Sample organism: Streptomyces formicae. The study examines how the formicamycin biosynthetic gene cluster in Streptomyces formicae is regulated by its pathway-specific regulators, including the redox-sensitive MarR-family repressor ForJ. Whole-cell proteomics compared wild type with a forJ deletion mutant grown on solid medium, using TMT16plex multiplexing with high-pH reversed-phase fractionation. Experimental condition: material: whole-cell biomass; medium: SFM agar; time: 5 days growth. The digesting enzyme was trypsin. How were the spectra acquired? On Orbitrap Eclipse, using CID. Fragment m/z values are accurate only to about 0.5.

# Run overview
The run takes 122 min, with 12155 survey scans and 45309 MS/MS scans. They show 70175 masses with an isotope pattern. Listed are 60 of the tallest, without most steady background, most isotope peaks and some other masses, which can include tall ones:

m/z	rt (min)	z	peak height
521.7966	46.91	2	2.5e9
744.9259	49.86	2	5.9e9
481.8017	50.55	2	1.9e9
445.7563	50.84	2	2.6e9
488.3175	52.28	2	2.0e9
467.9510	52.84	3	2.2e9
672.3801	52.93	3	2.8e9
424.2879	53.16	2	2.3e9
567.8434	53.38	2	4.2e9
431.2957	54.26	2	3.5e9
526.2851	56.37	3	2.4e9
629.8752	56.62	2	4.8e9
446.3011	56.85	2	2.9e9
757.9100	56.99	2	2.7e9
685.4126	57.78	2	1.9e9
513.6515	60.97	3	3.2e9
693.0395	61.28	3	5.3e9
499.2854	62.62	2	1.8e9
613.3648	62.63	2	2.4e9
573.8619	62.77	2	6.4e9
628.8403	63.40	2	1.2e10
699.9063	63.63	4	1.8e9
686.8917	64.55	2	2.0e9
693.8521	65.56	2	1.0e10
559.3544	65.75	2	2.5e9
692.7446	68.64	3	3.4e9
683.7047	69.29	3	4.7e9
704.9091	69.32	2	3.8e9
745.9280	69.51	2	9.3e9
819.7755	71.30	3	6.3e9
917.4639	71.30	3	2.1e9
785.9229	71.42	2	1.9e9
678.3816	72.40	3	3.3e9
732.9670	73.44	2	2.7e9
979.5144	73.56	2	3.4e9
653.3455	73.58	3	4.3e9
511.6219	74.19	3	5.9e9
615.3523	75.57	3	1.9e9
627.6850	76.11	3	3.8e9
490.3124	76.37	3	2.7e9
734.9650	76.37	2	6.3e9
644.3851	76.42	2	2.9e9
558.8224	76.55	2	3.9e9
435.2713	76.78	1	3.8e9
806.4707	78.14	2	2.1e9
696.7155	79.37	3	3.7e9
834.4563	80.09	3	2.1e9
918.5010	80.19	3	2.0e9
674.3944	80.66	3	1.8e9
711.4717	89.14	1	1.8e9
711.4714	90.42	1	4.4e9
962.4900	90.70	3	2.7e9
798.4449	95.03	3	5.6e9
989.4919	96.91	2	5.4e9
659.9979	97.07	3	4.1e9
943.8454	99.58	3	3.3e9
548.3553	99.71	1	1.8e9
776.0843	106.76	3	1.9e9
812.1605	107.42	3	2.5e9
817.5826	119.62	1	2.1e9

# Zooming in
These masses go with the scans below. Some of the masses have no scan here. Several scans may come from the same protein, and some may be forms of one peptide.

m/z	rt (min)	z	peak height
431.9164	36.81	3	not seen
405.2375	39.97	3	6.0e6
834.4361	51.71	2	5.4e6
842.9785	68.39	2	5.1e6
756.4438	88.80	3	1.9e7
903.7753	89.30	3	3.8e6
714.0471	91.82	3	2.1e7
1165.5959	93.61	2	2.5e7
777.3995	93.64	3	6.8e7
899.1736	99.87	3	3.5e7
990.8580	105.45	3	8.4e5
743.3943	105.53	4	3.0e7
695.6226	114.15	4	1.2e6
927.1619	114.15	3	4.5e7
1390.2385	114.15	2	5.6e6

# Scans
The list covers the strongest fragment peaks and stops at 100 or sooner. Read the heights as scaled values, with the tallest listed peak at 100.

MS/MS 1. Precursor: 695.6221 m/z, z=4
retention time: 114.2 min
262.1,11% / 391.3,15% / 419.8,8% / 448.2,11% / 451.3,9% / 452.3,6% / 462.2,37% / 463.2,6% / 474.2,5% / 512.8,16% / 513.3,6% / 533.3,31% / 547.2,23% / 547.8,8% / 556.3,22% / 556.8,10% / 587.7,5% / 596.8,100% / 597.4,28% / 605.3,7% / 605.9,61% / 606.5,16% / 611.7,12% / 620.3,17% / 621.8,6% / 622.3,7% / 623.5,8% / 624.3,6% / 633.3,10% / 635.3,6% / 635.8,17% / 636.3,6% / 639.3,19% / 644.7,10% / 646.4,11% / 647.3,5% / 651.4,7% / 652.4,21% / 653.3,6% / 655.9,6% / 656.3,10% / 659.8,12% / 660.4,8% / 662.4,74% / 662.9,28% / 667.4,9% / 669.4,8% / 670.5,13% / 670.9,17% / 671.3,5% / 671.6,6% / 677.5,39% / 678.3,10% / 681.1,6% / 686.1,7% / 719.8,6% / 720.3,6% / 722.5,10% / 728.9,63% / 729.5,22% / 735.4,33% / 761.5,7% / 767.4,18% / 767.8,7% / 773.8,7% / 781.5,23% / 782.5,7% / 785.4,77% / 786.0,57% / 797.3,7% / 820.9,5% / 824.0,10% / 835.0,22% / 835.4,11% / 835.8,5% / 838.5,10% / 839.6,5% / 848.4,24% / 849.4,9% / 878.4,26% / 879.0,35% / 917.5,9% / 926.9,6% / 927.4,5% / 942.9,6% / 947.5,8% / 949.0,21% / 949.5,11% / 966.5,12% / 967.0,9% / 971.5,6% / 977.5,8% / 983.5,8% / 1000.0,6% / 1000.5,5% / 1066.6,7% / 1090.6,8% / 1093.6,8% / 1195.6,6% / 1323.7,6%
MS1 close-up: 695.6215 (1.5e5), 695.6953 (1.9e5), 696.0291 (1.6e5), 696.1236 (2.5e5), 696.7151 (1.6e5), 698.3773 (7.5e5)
What each peak is:
y2 +SR: 262.1
y3 +E: 391.3
y4 +A: 462.2
y5 +A: 533.3
y6 +S: 620.3
y7 +D: 735.4
y8 +I: 848.4
y9 +V: 947.5
y9++: 474.2
y14++: 728.9
y15++ +I: 785.4
y16++ +V: 835.0
y17++ +S: 878.4
y18++ +E: 942.9
y19++ +G: 971.5
y20++ +G: 1000.0
b3 +[+304.2071]-FSL: 652.4
b4 +E: 781.5
b5 +G: 838.5
b9++: 605.9
b10 +I: 1323.7
b10++: 662.4
b12++ +PL: 767.4
b13++ +L: 824.0
b15++ +DA: 917.5
b16++ +V: 966.5
b8-H2O: 1093.6
y4 M+1: 463.2
b3 M+1: 653.3
b4 M+1: 782.5
b5 M+1: 839.6
y8 M+1: 849.4
Peptide call: [+304.2071]-FSLEGGESVIPLLDAVIDSAAESR 99%
Protein: Multifunctional 2-oxoglutarate metabolism enzyme (KY5_5413c, A0A291QFE9)

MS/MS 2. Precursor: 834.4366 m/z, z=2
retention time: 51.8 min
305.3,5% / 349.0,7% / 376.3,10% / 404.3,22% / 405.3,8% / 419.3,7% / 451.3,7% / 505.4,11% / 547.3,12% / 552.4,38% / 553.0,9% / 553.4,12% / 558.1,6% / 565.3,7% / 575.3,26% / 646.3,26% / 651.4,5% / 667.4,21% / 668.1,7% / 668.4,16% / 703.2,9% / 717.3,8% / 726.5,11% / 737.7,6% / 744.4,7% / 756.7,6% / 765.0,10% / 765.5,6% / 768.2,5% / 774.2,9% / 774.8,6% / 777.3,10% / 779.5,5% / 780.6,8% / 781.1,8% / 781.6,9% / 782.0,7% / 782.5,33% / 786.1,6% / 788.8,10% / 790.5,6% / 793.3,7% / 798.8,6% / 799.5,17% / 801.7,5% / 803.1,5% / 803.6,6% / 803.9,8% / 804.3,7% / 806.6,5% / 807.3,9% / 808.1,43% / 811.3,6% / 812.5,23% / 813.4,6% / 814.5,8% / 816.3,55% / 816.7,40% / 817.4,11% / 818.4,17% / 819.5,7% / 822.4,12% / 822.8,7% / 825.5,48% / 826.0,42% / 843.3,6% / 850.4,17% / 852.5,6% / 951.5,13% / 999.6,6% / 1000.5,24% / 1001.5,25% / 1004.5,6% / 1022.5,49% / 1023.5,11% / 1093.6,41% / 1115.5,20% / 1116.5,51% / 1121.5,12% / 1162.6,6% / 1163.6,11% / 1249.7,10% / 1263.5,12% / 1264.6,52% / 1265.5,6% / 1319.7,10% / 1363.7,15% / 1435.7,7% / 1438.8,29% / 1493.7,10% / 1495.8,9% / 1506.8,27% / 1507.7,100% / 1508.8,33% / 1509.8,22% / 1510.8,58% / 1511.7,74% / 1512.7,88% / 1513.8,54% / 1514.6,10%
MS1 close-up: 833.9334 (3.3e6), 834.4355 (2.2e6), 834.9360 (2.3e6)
What each peak is:
y3 +SSR: 349.0
y5 +PE: 575.3
y7 +AA: 717.3
y8 +T: 818.4
y10 +GF: 1022.5
y11 +V: 1121.5
y12 +Q: 1249.7
b1 +[+304.2071]-N: 419.3
b2 +Q: 547.3
b5 +VGF: 850.4
b6 +T: 951.5
b8 +AA: 1093.6
b10 +PE: 1319.7
b12 +SS: 1493.7
a5: 822.4
y6 or b3: 646.3
precursor-H2O++: 825.5
y8 M+1: 819.5
y10 M+1: 1023.5
Peptide call: [+304.2071]-NQVGFTAAPESSR 99%
Protein: Multifunctional 2-oxoglutarate metabolism enzyme (KY5_5413c, A0A291QFE9)

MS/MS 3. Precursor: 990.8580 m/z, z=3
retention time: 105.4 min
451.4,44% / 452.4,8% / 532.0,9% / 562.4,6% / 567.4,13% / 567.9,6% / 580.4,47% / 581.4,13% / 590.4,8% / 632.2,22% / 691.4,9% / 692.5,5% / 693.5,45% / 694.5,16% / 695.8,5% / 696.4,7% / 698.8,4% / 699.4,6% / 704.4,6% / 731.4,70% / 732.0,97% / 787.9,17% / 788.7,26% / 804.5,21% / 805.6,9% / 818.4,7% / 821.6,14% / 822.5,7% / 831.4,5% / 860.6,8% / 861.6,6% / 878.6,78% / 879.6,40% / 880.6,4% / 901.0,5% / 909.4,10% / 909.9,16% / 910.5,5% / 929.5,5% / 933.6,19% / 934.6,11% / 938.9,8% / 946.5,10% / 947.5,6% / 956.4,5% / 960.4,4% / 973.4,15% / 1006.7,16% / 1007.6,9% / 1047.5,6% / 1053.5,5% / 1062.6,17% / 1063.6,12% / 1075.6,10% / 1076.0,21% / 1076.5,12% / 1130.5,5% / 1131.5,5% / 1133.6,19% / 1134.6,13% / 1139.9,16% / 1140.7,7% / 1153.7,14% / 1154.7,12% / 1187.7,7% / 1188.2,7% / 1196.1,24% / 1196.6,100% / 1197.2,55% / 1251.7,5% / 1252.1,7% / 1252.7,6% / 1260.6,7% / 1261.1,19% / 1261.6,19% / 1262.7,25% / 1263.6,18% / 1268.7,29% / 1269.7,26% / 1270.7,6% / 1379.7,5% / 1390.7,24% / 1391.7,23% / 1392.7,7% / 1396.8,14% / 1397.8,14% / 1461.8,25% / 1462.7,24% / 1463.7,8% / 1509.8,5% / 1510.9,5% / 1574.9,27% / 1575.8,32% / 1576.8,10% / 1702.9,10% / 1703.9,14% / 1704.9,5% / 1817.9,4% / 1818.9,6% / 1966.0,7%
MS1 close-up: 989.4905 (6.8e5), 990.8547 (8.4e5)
What each peak is:
y1 +K[+304.2071]: 451.4
y2 +E: 580.4
y3 +L: 693.5
y4 +Q: 821.6
y5 +G: 878.6
y6 +Q: 1006.7
y7 +F: 1153.7
y8 +D: 1268.7
y9 +Q: 1396.8
y9++: 698.8
y10 +L: 1509.8
y17++: 1140.7
b3 +[+304.2071]-GDI: 590.4
b4 +T: 691.4
b5 +L: 804.5
b6 +E: 933.6
b7 +E: 1062.6
b7++: 532.0
b8 +A: 1133.6
b8++: 567.4
b9 +E: 1262.7
b10 +Q: 1390.7
b10++: 695.8
b11 +A: 1461.8
b11++: 731.4
b12 +L: 1574.9
b12++: 787.9
b13 +Q: 1702.9
b14 +D: 1817.9
b14++: 909.9
b19++: 1196.1
b20++ +E: 1261.1
y5-H2O: 860.6
y9-NH3: 1379.7
b18-H2O++: 1130.5
y1 M+1: 452.4
y2 M+1: 581.4
b4 M+1: 692.5
y3 M+1: 694.5
b5 M+1: 805.6
y4 M+1: 822.5
y5 M+1: 879.6
b6 M+1: 934.6
y6 M+1: 1007.6
b7 M+1: 1063.6
b8 M+1: 1134.6
y7 M+1: 1154.7
b9 M+1: 1263.6
y8 M+1: 1269.7
b10 M+1: 1391.7
y9 M+1: 1397.8
b11 M+1: 1462.7
y10 M+1: 1510.9
b12 M+1: 1575.8
b14 M+1: 1818.9
Peptide call: [+304.2071]-GDITLEEAEQALQDFQGQLEK[+304.2071] 99%
Protein: Multifunctional 2-oxoglutarate metabolism enzyme (KY5_5413c, A0A291QFE9)

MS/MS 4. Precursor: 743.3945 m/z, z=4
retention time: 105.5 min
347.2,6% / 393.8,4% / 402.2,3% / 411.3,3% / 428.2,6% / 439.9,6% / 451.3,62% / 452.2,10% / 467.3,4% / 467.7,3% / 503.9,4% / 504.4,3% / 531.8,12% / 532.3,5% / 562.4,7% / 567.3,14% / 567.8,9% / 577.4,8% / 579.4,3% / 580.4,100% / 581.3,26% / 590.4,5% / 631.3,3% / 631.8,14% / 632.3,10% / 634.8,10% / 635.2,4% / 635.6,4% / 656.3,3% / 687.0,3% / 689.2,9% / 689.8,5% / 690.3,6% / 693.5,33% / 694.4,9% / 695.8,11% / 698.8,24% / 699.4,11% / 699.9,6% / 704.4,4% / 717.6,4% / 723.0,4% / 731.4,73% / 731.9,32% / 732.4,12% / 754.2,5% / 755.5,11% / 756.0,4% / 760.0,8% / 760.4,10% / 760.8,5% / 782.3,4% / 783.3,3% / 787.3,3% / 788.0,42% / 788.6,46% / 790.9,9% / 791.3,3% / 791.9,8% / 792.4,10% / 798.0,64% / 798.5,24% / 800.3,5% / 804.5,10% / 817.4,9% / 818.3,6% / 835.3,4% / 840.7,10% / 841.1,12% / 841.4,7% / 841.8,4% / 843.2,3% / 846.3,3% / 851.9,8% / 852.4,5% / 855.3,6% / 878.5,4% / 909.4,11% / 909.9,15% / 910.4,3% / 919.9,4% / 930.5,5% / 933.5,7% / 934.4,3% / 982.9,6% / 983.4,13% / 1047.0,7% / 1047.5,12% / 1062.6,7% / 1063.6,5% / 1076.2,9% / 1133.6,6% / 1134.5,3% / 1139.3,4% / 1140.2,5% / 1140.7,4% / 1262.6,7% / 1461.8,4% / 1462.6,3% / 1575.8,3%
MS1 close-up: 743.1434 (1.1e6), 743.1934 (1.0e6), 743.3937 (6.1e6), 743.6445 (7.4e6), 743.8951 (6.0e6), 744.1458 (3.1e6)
Same neutral mass as scan 3, in a different charge state and at about the same time. Recurring here: scan 3's b12++, b14++, y1, y2, y3, y5, y9++ and y17++.
What each peak is:
y1 +K[+304.2071]: 451.3
y2 +E: 580.4
y3 +L: 693.5
y5 +GQ: 878.5
y7++ +FQ: 577.4
y8++ +D: 634.8
y9++ +Q: 698.8
y10++ +L: 755.5
y11++ +A: 790.9
y17++: 1140.7
b3 +[+304.2071]-GDI: 590.4
b5 +TL: 804.5
b6 +E: 933.5
b7 +E: 1062.6
b7++: 531.8
b8 +A: 1133.6
b8++: 567.3
b9 +E: 1262.6
b9++: 631.8
b10++ +Q: 695.8
b11 +A: 1461.8
b11++: 731.4
b12++ +L: 788.0
b14++ +QD: 909.9
b15++ +F: 983.4
b16++ +Q: 1047.5
y1 M+1: 452.2
y2 M+1: 581.3
y3 M+1: 694.4
b6 M+1: 934.4
b7 M+1: 1063.6
b8 M+1: 1134.5
b11 M+1: 1462.6
Peptide call: [+304.2071]-GDITLEEAEQALQDFQGQLEK[+304.2071] 99%
Protein: Multifunctional 2-oxoglutarate metabolism enzyme (KY5_5413c, A0A291QFE9)

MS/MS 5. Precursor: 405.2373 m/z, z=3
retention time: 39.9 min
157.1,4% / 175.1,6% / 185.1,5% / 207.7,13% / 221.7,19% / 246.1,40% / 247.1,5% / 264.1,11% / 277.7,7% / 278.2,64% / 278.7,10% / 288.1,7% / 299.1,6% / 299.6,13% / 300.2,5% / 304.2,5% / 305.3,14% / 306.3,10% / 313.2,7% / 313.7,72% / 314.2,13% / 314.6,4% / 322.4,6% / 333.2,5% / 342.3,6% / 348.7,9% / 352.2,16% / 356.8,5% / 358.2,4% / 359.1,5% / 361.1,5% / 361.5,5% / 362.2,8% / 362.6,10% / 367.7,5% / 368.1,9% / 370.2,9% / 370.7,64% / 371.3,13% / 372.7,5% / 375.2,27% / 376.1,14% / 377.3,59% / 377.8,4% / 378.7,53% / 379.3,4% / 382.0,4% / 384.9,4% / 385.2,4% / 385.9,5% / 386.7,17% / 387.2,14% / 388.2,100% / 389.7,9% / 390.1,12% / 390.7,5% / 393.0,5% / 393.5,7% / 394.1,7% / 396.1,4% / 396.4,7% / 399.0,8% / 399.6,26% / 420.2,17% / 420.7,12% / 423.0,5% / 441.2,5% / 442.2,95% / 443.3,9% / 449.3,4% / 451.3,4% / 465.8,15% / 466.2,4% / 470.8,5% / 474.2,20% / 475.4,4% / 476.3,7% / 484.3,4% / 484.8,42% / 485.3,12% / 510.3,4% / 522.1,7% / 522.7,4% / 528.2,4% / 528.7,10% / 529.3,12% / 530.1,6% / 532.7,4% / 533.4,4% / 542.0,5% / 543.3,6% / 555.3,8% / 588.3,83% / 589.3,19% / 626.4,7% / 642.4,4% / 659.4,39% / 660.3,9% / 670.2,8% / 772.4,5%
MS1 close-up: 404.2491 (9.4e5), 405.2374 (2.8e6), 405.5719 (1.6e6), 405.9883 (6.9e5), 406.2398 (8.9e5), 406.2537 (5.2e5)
What each peak is:
y1 +R: 175.1
y2 +A: 246.1
y3 +E: 375.2
y4 +V: 474.2
y5 +N: 588.3
y6 +A: 659.4
y7 +L: 772.4
y7++: 386.7
b1 +[+304.2071]-H: 442.2
b1++: 221.7
b2 +L: 555.3
b2++: 278.2
b3 +A: 626.4
b3++: 313.7
b4++ +N: 370.7
b5++ +V: 420.2
b6++ +E: 484.8
precursor-H2O+++: 399.6
b1 M+1: 443.3
y4 M+1: 475.4
y5 M+1: 589.3
y6 M+1: 660.3
Peptide call: [+304.2071]-HLANVEAR 99%
Protein: Type I restriction-modification system methyltransferase subunit (KY5_1556c, A0A291Q541)

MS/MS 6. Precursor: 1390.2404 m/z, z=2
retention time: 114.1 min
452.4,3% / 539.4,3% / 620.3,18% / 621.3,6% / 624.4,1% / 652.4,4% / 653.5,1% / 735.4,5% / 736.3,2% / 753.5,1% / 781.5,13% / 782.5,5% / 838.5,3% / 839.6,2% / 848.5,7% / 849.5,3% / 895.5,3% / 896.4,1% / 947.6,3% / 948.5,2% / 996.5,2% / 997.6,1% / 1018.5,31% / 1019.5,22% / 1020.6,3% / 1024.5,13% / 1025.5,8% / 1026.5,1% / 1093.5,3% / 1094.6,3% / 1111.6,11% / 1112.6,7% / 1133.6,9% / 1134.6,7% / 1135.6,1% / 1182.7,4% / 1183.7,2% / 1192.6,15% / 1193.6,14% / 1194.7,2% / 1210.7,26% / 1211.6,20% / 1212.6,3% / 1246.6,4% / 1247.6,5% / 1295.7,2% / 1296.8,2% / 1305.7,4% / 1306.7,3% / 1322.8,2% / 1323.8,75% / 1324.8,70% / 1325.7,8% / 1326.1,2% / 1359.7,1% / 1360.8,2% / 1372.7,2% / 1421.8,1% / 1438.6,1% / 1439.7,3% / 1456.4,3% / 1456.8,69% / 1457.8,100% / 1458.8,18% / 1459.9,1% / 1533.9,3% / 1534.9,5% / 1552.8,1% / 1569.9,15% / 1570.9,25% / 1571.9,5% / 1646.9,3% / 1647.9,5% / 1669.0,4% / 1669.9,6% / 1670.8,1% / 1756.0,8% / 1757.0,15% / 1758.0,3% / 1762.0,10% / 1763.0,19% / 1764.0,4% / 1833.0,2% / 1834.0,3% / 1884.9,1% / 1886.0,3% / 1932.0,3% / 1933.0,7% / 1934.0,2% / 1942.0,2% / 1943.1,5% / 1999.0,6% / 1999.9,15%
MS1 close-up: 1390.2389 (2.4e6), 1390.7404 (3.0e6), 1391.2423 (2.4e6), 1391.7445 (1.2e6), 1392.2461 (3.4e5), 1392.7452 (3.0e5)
Same neutral mass as scan 1, at another charge and at about the same time. The peaks in common include that scan's b3, b4, b5, b10, y6, y7, y8 and y9.
What each peak is:
y6: 620.3
y7 +D: 735.4
y8 +I: 848.5
y9 +V: 947.6
y10 +A: 1018.5
y11 +D: 1133.6
y12 +L: 1246.6
y14 +PL: 1456.8
y15 +I: 1569.9
y16 +V: 1669.0
y17 +S: 1756.0
y20 +GGE: 1999.0
b1 +[+304.2071]-F: 452.4
b2 +S: 539.4
b3 +L: 652.4
b4 +E: 781.5
b5 +G: 838.5
b6 +G: 895.5
b7 +E: 1024.5
b8 +S: 1111.6
b9 +V: 1210.7
b10 +I: 1323.8
b12 +PL: 1533.9
b13 +L: 1646.9
b14 +D: 1762.0
b16 +AV: 1932.0
y14-NH3: 1439.7
b8-H2O: 1093.5
b9-H2O: 1192.6
b10-H2O: 1305.7
a9: 1182.7
y6 M+1: 621.3
b3 M+1: 653.5
y7 M+1: 736.3
b4 M+1: 782.5
b5 M+1: 839.6
y8 M+1: 849.5
b6 M+1: 896.4
y9 M+1: 948.5
y10 M+1: 1019.5
b7 M+1: 1025.5
b8 M+1: 1112.6
y11 M+1: 1134.6
b9-H2O M+1: 1193.6
b9 M+1: 1211.6
b10 M+1: 1324.8
Peptide call: [+304.2071]-FSLEGGESVIPLLDAVIDSAAESR 99%
Protein: Multifunctional 2-oxoglutarate metabolism enzyme (KY5_5413c, A0A291QFE9)

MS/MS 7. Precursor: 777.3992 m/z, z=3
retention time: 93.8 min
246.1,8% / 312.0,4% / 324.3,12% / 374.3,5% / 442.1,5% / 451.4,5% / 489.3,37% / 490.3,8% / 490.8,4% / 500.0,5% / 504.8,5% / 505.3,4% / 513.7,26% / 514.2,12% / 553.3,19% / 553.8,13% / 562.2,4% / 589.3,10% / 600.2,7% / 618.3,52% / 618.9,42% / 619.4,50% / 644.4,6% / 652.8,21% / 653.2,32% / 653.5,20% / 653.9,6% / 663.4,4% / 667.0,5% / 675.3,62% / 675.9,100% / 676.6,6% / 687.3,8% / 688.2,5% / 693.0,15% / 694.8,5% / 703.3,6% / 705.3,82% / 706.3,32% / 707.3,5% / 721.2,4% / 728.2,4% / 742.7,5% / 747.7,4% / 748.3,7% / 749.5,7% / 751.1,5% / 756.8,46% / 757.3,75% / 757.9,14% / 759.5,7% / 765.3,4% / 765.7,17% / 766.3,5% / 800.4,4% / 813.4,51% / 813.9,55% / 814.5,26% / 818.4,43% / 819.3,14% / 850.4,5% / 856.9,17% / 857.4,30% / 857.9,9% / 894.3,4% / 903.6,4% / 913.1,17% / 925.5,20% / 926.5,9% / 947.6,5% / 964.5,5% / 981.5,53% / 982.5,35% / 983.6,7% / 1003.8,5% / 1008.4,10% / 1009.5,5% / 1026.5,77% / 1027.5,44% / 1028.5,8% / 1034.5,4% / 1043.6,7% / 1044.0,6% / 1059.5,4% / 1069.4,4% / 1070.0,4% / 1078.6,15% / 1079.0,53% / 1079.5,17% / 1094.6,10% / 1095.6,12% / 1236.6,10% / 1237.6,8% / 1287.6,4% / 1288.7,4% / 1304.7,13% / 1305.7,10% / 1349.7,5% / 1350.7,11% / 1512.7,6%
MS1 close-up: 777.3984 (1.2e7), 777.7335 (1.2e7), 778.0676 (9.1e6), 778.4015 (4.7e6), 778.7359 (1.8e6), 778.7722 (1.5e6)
What each peak is:
y2 +AR: 246.1
y3 +Q: 374.3
y4 +D: 489.3
y5 +E: 618.3
y6 +S: 705.3
y7 +L: 818.4
y8 +Y: 981.5
y9 +L: 1094.6
y11 +PL: 1304.7
y11++: 653.2
y12++ +T: 703.3
b4: 663.4
b6 +DF: 925.5
b7 +T: 1026.5
b9 +PL: 1236.6
b9++: 618.9
b10 +L: 1349.7
b10++: 675.3
b11 +Y: 1512.7
b11++: 757.3
b12++ +L: 813.4
b13++ +S: 857.4
b17++: 1078.6
y5-H2O: 600.2
y6-H2O: 687.3
y7-H2O: 800.4
y8-NH3: 964.5
b7-H2O: 1008.4
a8: 1095.6
y4 M+1: 490.3
y6 M+1: 706.3
y7 M+1: 819.3
b6 M+1: 926.5
y8 M+1: 982.5
b7-H2O M+1: 1009.5
b7 M+1: 1027.5
b9 M+1: 1237.6
y11 M+1: 1305.7
Peptide call: [+304.2071]-ATGEDFTPLLYLSEDQAR 99%
Protein: Multifunctional 2-oxoglutarate metabolism enzyme (KY5_5413c, A0A291QFE9)

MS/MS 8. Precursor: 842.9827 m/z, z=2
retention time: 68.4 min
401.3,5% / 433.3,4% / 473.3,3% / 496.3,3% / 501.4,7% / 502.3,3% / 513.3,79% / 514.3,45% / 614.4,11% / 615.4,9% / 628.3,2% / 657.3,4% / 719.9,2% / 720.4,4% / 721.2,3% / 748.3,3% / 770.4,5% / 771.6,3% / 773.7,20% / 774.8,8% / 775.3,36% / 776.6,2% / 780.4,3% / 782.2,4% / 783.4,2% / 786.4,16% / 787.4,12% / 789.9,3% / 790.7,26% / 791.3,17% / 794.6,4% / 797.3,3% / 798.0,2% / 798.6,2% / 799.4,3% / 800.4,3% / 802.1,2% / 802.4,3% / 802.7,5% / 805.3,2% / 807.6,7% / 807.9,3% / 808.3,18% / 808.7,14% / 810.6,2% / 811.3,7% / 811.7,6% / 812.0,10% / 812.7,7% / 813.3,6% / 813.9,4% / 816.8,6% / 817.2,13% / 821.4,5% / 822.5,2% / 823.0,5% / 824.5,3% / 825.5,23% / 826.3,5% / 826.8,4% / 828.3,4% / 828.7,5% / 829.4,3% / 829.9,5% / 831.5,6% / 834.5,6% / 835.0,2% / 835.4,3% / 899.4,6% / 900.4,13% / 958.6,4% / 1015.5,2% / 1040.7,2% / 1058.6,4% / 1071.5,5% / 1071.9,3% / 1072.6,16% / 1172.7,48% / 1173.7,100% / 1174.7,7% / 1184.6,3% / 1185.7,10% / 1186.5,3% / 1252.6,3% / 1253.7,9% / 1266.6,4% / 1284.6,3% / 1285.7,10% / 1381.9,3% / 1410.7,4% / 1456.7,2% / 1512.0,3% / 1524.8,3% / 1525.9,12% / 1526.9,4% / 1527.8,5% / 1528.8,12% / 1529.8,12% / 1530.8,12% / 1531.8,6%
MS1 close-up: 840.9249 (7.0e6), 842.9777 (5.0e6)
What each peak is:
y5: 513.3
y6 +D: 628.3
y9 +ATV: 899.4
y11 +GD: 1071.5
y12 +I: 1184.6
b2 +[+304.2071]-PV: 501.4
b3 +I: 614.4
b5 +GD: 786.4
b7 +AT: 958.6
b9 +VD: 1172.7
y5-NH3: 496.3
a2: 473.3
Peptide call: [+304.2071]-PVIGDATVDPAAVR 99%
Protein: Multifunctional 2-oxoglutarate metabolism enzyme (KY5_5413c, A0A291QFE9)

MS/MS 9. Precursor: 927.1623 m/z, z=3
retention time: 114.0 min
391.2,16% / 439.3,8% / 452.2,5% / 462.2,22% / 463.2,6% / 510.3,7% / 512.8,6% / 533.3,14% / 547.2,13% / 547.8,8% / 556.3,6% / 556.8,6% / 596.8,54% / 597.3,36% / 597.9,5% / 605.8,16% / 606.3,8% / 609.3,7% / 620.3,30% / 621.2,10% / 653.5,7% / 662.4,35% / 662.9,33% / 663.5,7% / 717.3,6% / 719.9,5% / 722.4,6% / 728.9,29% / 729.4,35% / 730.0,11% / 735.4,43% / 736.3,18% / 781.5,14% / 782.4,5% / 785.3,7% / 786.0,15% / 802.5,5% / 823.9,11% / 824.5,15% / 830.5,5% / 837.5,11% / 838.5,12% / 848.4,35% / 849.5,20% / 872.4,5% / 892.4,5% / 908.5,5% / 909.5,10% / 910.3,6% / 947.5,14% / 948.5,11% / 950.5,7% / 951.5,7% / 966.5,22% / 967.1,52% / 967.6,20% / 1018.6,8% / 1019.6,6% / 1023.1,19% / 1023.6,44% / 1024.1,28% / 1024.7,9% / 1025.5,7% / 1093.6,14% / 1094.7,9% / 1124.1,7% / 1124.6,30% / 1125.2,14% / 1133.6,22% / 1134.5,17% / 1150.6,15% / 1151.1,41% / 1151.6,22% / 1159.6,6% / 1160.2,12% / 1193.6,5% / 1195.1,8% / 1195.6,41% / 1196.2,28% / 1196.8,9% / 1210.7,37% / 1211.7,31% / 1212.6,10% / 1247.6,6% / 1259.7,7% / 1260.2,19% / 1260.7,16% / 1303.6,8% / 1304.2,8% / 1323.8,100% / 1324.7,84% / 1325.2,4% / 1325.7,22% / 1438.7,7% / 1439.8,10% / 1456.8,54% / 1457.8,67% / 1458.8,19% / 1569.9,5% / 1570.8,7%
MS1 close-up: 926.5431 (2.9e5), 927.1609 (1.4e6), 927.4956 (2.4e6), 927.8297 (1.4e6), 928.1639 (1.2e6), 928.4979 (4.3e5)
The same neutral mass as scan 6, in a different charge state and at about the same time. Recurring here: scan 6's y6, y7, y8, y9, y10, y11, y14 and y15.
What each peak is:
y3 +ESR: 391.2
y4 +A: 462.2
y5 +A: 533.3
y6 +S: 620.3
y7 +D: 735.4
y8 +I: 848.4
y9 +V: 947.5
y10 +A: 1018.6
y11 +D: 1133.6
y14 +PLL: 1456.8
y14++: 728.9
y15 +I: 1569.9
b1 +[+304.2071]-F: 452.2
b4 +SLE: 781.5
b5 +G: 838.5
b9: 1210.7
b10 +I: 1323.8
b10++: 662.4
b13++ +PLL: 823.9
b16++ +DAV: 966.5
b17++ +I: 1023.6
b19++ +DS: 1124.6
b20++ +A: 1159.6
b21++ +A: 1195.6
b22++ +E: 1260.2
y7-H2O: 717.3
y8-H2O: 830.5
y14-H2O: 1438.7
y14-NH3: 1439.8
y14-H2O++: 719.9
b8-H2O: 1093.6
b20-H2O++: 1150.6
y4 M+1: 463.2
y6 M+1: 621.2
y7 M+1: 736.3
b4 M+1: 782.4
y8 M+1: 849.5
y9 M+1: 948.5
b8-H2O M+1: 1094.7
y11 M+1: 1134.5
b9 M+1: 1211.7
b10 M+1: 1324.7
Peptide call: [+304.2071]-FSLEGGESVIPLLDAVIDSAAESR 99%
Protein: Multifunctional 2-oxoglutarate metabolism enzyme (KY5_5413c, A0A291QFE9)

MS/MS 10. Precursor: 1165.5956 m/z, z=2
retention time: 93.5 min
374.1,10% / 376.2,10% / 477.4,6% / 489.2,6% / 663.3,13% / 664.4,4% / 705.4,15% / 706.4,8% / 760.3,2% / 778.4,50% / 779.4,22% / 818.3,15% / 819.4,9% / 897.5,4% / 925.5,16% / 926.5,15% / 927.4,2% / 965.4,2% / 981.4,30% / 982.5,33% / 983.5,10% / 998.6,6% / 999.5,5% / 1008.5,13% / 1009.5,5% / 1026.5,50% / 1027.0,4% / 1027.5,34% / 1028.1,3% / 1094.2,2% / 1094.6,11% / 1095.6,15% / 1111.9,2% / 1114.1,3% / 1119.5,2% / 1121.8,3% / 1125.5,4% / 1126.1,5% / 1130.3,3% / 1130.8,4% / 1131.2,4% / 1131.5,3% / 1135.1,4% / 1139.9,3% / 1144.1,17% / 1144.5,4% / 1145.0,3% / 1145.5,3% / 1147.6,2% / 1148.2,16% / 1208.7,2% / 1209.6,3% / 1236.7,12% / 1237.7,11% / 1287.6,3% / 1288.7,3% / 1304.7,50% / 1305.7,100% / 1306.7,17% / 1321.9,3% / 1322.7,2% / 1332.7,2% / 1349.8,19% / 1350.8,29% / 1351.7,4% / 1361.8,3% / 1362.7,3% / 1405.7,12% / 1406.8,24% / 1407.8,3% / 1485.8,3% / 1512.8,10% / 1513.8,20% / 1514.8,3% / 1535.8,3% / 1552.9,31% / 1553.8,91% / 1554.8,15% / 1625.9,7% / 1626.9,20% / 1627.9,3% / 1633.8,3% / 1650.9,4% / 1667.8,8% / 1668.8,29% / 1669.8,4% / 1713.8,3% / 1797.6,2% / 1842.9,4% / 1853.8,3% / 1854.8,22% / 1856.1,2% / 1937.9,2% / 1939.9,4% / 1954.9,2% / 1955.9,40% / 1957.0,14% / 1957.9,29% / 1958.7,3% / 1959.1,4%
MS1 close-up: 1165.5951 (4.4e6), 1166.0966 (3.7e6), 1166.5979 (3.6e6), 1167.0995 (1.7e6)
Same neutral mass as scan 7, in a different charge state and at about the same time. The peaks in common include that scan's b11, y3, y4, y6, y7, y8, y9 and y11.
What each peak is:
y3 +QAR: 374.1
y4 +D: 489.2
y6 +SE: 705.4
y7 +L: 818.3
y8 +Y: 981.4
y9 +L: 1094.6
y11 +PL: 1304.7
y12 +T: 1405.7
y13 +F: 1552.9
y14 +D: 1667.8
y17 +TGE: 1954.9
b1 +[+304.2071]-A: 376.2
b2 +T: 477.4
b4 +GE: 663.3
b5 +D: 778.4
b6 +F: 925.5
b7 +T: 1026.5
b9 +PL: 1236.7
b10 +L: 1349.8
b11 +Y: 1512.8
b12 +L: 1625.9
y11-NH3: 1287.6
y13-NH3: 1535.8
y14-NH3: 1650.9
y17-NH3: 1937.9
b5-H2O: 760.3
b7-H2O: 1008.5
a6: 897.5
a7: 998.6
a8: 1095.6
a9: 1208.7
b4 M+1: 664.4
y6 M+1: 706.4
b5 M+1: 779.4
y7 M+1: 819.4
b9 M+1: 1237.7
Peptide call: [+304.2071]-ATGEDFTPLLYLSEDQAR 99%
Protein: Multifunctional 2-oxoglutarate metabolism enzyme (KY5_5413c, A0A291QFE9)

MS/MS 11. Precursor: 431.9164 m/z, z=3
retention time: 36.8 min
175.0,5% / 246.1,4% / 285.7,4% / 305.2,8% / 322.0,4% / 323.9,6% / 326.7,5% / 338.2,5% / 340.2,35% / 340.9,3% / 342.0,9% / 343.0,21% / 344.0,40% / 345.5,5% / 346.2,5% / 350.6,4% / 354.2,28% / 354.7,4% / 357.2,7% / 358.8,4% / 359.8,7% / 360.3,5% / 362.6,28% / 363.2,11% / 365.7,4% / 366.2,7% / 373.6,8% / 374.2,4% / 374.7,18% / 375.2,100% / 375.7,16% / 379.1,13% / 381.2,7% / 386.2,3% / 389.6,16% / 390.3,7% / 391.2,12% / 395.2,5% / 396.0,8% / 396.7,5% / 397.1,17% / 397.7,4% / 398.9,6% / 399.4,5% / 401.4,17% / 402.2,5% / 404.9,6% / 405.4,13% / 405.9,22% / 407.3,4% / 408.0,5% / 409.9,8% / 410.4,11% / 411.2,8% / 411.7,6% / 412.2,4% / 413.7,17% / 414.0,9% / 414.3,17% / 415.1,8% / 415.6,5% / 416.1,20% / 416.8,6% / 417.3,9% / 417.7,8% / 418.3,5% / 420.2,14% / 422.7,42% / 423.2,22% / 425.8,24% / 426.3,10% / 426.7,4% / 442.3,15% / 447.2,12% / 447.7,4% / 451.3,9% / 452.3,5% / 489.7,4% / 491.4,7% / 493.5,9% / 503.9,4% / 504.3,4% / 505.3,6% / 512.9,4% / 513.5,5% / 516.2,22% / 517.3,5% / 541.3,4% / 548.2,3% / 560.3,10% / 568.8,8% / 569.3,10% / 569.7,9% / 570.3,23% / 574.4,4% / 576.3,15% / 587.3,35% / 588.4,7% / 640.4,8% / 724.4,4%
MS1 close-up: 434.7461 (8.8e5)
What each peak is:
y1 +R: 175.0
y3 +IL: 401.4
y4 +D: 516.2
y5 +A: 587.3
y6 +H: 724.4
y6++: 362.6
y7++ +G: 391.2
b1 +[+304.2071]-H: 442.3
b3 +AG: 570.3
b6++ +HAD: 447.2
b8++ +IL: 560.3
a1: 414.3
y3 M+1: 402.2
y4 M+1: 517.3
y5 M+1: 588.4
Peptide call: [+304.2071]-HAGHADILR 99%
Protein: Type I restriction-modification system methyltransferase subunit (KY5_1556c, A0A291Q541)

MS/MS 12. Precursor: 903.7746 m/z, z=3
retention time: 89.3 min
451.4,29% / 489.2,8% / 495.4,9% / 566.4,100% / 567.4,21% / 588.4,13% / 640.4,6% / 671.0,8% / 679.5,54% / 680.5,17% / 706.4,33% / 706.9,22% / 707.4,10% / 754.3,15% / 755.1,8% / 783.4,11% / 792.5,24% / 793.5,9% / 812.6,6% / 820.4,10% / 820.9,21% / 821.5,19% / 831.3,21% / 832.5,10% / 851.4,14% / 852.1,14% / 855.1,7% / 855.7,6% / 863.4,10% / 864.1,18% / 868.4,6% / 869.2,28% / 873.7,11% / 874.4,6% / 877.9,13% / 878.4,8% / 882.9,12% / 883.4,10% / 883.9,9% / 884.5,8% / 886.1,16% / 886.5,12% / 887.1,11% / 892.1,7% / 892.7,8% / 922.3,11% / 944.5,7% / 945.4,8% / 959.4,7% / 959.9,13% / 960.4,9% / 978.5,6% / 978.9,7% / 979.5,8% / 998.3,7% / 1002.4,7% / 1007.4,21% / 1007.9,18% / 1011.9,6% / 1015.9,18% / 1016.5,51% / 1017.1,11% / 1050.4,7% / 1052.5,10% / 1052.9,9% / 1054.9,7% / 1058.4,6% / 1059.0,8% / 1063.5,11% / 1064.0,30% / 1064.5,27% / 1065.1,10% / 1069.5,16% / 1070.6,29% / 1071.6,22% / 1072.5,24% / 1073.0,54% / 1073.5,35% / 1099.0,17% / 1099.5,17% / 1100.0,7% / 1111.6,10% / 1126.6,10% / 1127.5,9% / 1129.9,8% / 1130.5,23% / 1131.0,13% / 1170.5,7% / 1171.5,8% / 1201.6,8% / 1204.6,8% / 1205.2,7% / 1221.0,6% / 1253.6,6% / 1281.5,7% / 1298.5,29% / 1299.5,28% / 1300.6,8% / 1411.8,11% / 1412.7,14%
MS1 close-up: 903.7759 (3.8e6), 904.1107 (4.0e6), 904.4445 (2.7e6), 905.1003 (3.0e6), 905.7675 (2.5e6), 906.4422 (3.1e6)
What each peak is:
y1 +K[+304.2071]: 451.4
y2 +D: 566.4
y3 +I: 679.5
y4 +L: 792.5
y6 +YD: 1070.6
y7 +M: 1201.6
y9 +PL: 1411.8
y9++: 706.4
y14++: 978.5
b7: 754.3
b8 +P: 851.4
b9 +A: 922.3
b10 +F: 1069.5
b11 +T: 1170.5
b12 +Q: 1298.5
b15++ +PLM: 820.4
b17++ +YD: 959.9
b18++ +L: 1015.9
b19++ +I: 1072.5
b20++ +D: 1130.5
b12-NH3: 1281.5
y2 M+1: 567.4
y3 M+1: 680.5
b7 M+1: 755.1
y4 M+1: 793.5
y6 M+1: 1071.6
b12 M+1: 1299.5
Peptide call: GHNESDNPAFTQPLMYDLIDK[+304.2071] 99%
Protein: Multifunctional 2-oxoglutarate metabolism enzyme (KY5_5413c, A0A291QFE9)

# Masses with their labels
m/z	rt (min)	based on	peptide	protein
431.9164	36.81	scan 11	[+304.2071]-HAGHADILR	Type I restriction-modification system methyltransferase subunit (A0A291Q541)
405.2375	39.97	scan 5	[+304.2071]-HLANVEAR	Type I restriction-modification system methyltransferase subunit (A0A291Q541)
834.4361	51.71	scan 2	[+304.2071]-NQVGFTAAPESSR	Multifunctional 2-oxoglutarate metabolism enzyme (A0A291QFE9)
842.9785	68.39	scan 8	[+304.2071]-PVIGDATVDPAAVR	Multifunctional 2-oxoglutarate metabolism enzyme (A0A291QFE9)
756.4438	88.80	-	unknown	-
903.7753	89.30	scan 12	GHNESDNPAFTQPLMYDLIDK[+304.2071]	Multifunctional 2-oxoglutarate metabolism enzyme (A0A291QFE9)
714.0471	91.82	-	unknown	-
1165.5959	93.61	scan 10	[+304.2071]-ATGEDFTPLLYLSEDQAR	Multifunctional 2-oxoglutarate metabolism enzyme (A0A291QFE9)
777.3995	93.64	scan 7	[+304.2071]-ATGEDFTPLLYLSEDQAR	Multifunctional 2-oxoglutarate metabolism enzyme (A0A291QFE9)
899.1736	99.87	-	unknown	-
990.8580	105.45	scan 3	[+304.2071]-GDITLEEAEQALQDFQGQLEK[+304.2071]	Multifunctional 2-oxoglutarate metabolism enzyme (A0A291QFE9)
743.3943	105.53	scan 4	[+304.2071]-GDITLEEAEQALQDFQGQLEK[+304.2071]	Multifunctional 2-oxoglutarate metabolism enzyme (A0A291QFE9)
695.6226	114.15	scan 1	[+304.2071]-FSLEGGESVIPLLDAVIDSAAESR	Multifunctional 2-oxoglutarate metabolism enzyme (A0A291QFE9)
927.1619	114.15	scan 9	[+304.2071]-FSLEGGESVIPLLDAVIDSAAESR	Multifunctional 2-oxoglutarate metabolism enzyme (A0A291QFE9)
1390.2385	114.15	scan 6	[+304.2071]-FSLEGGESVIPLLDAVIDSAAESR	Multifunctional 2-oxoglutarate metabolism enzyme (A0A291QFE9)

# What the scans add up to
- Scans 1, 2, 3, 4, 6, 7, 8, 9, 10 and 12: 6 peptides of Multifunctional 2-oxoglutarate metabolism enzyme (KY5_5413c, A0A291QFE9). These scans cover residues 549-572, 716-728, 784-804, 820-840, 956-973 and 1123-1136 of its 1261 residues.
- Scans 5 and 11: 2 peptides of Type I restriction-modification system methyltransferase subunit (KY5_1556c, A0A291Q541). These scans cover residues 50-57 and 146-154 of its 198 residues.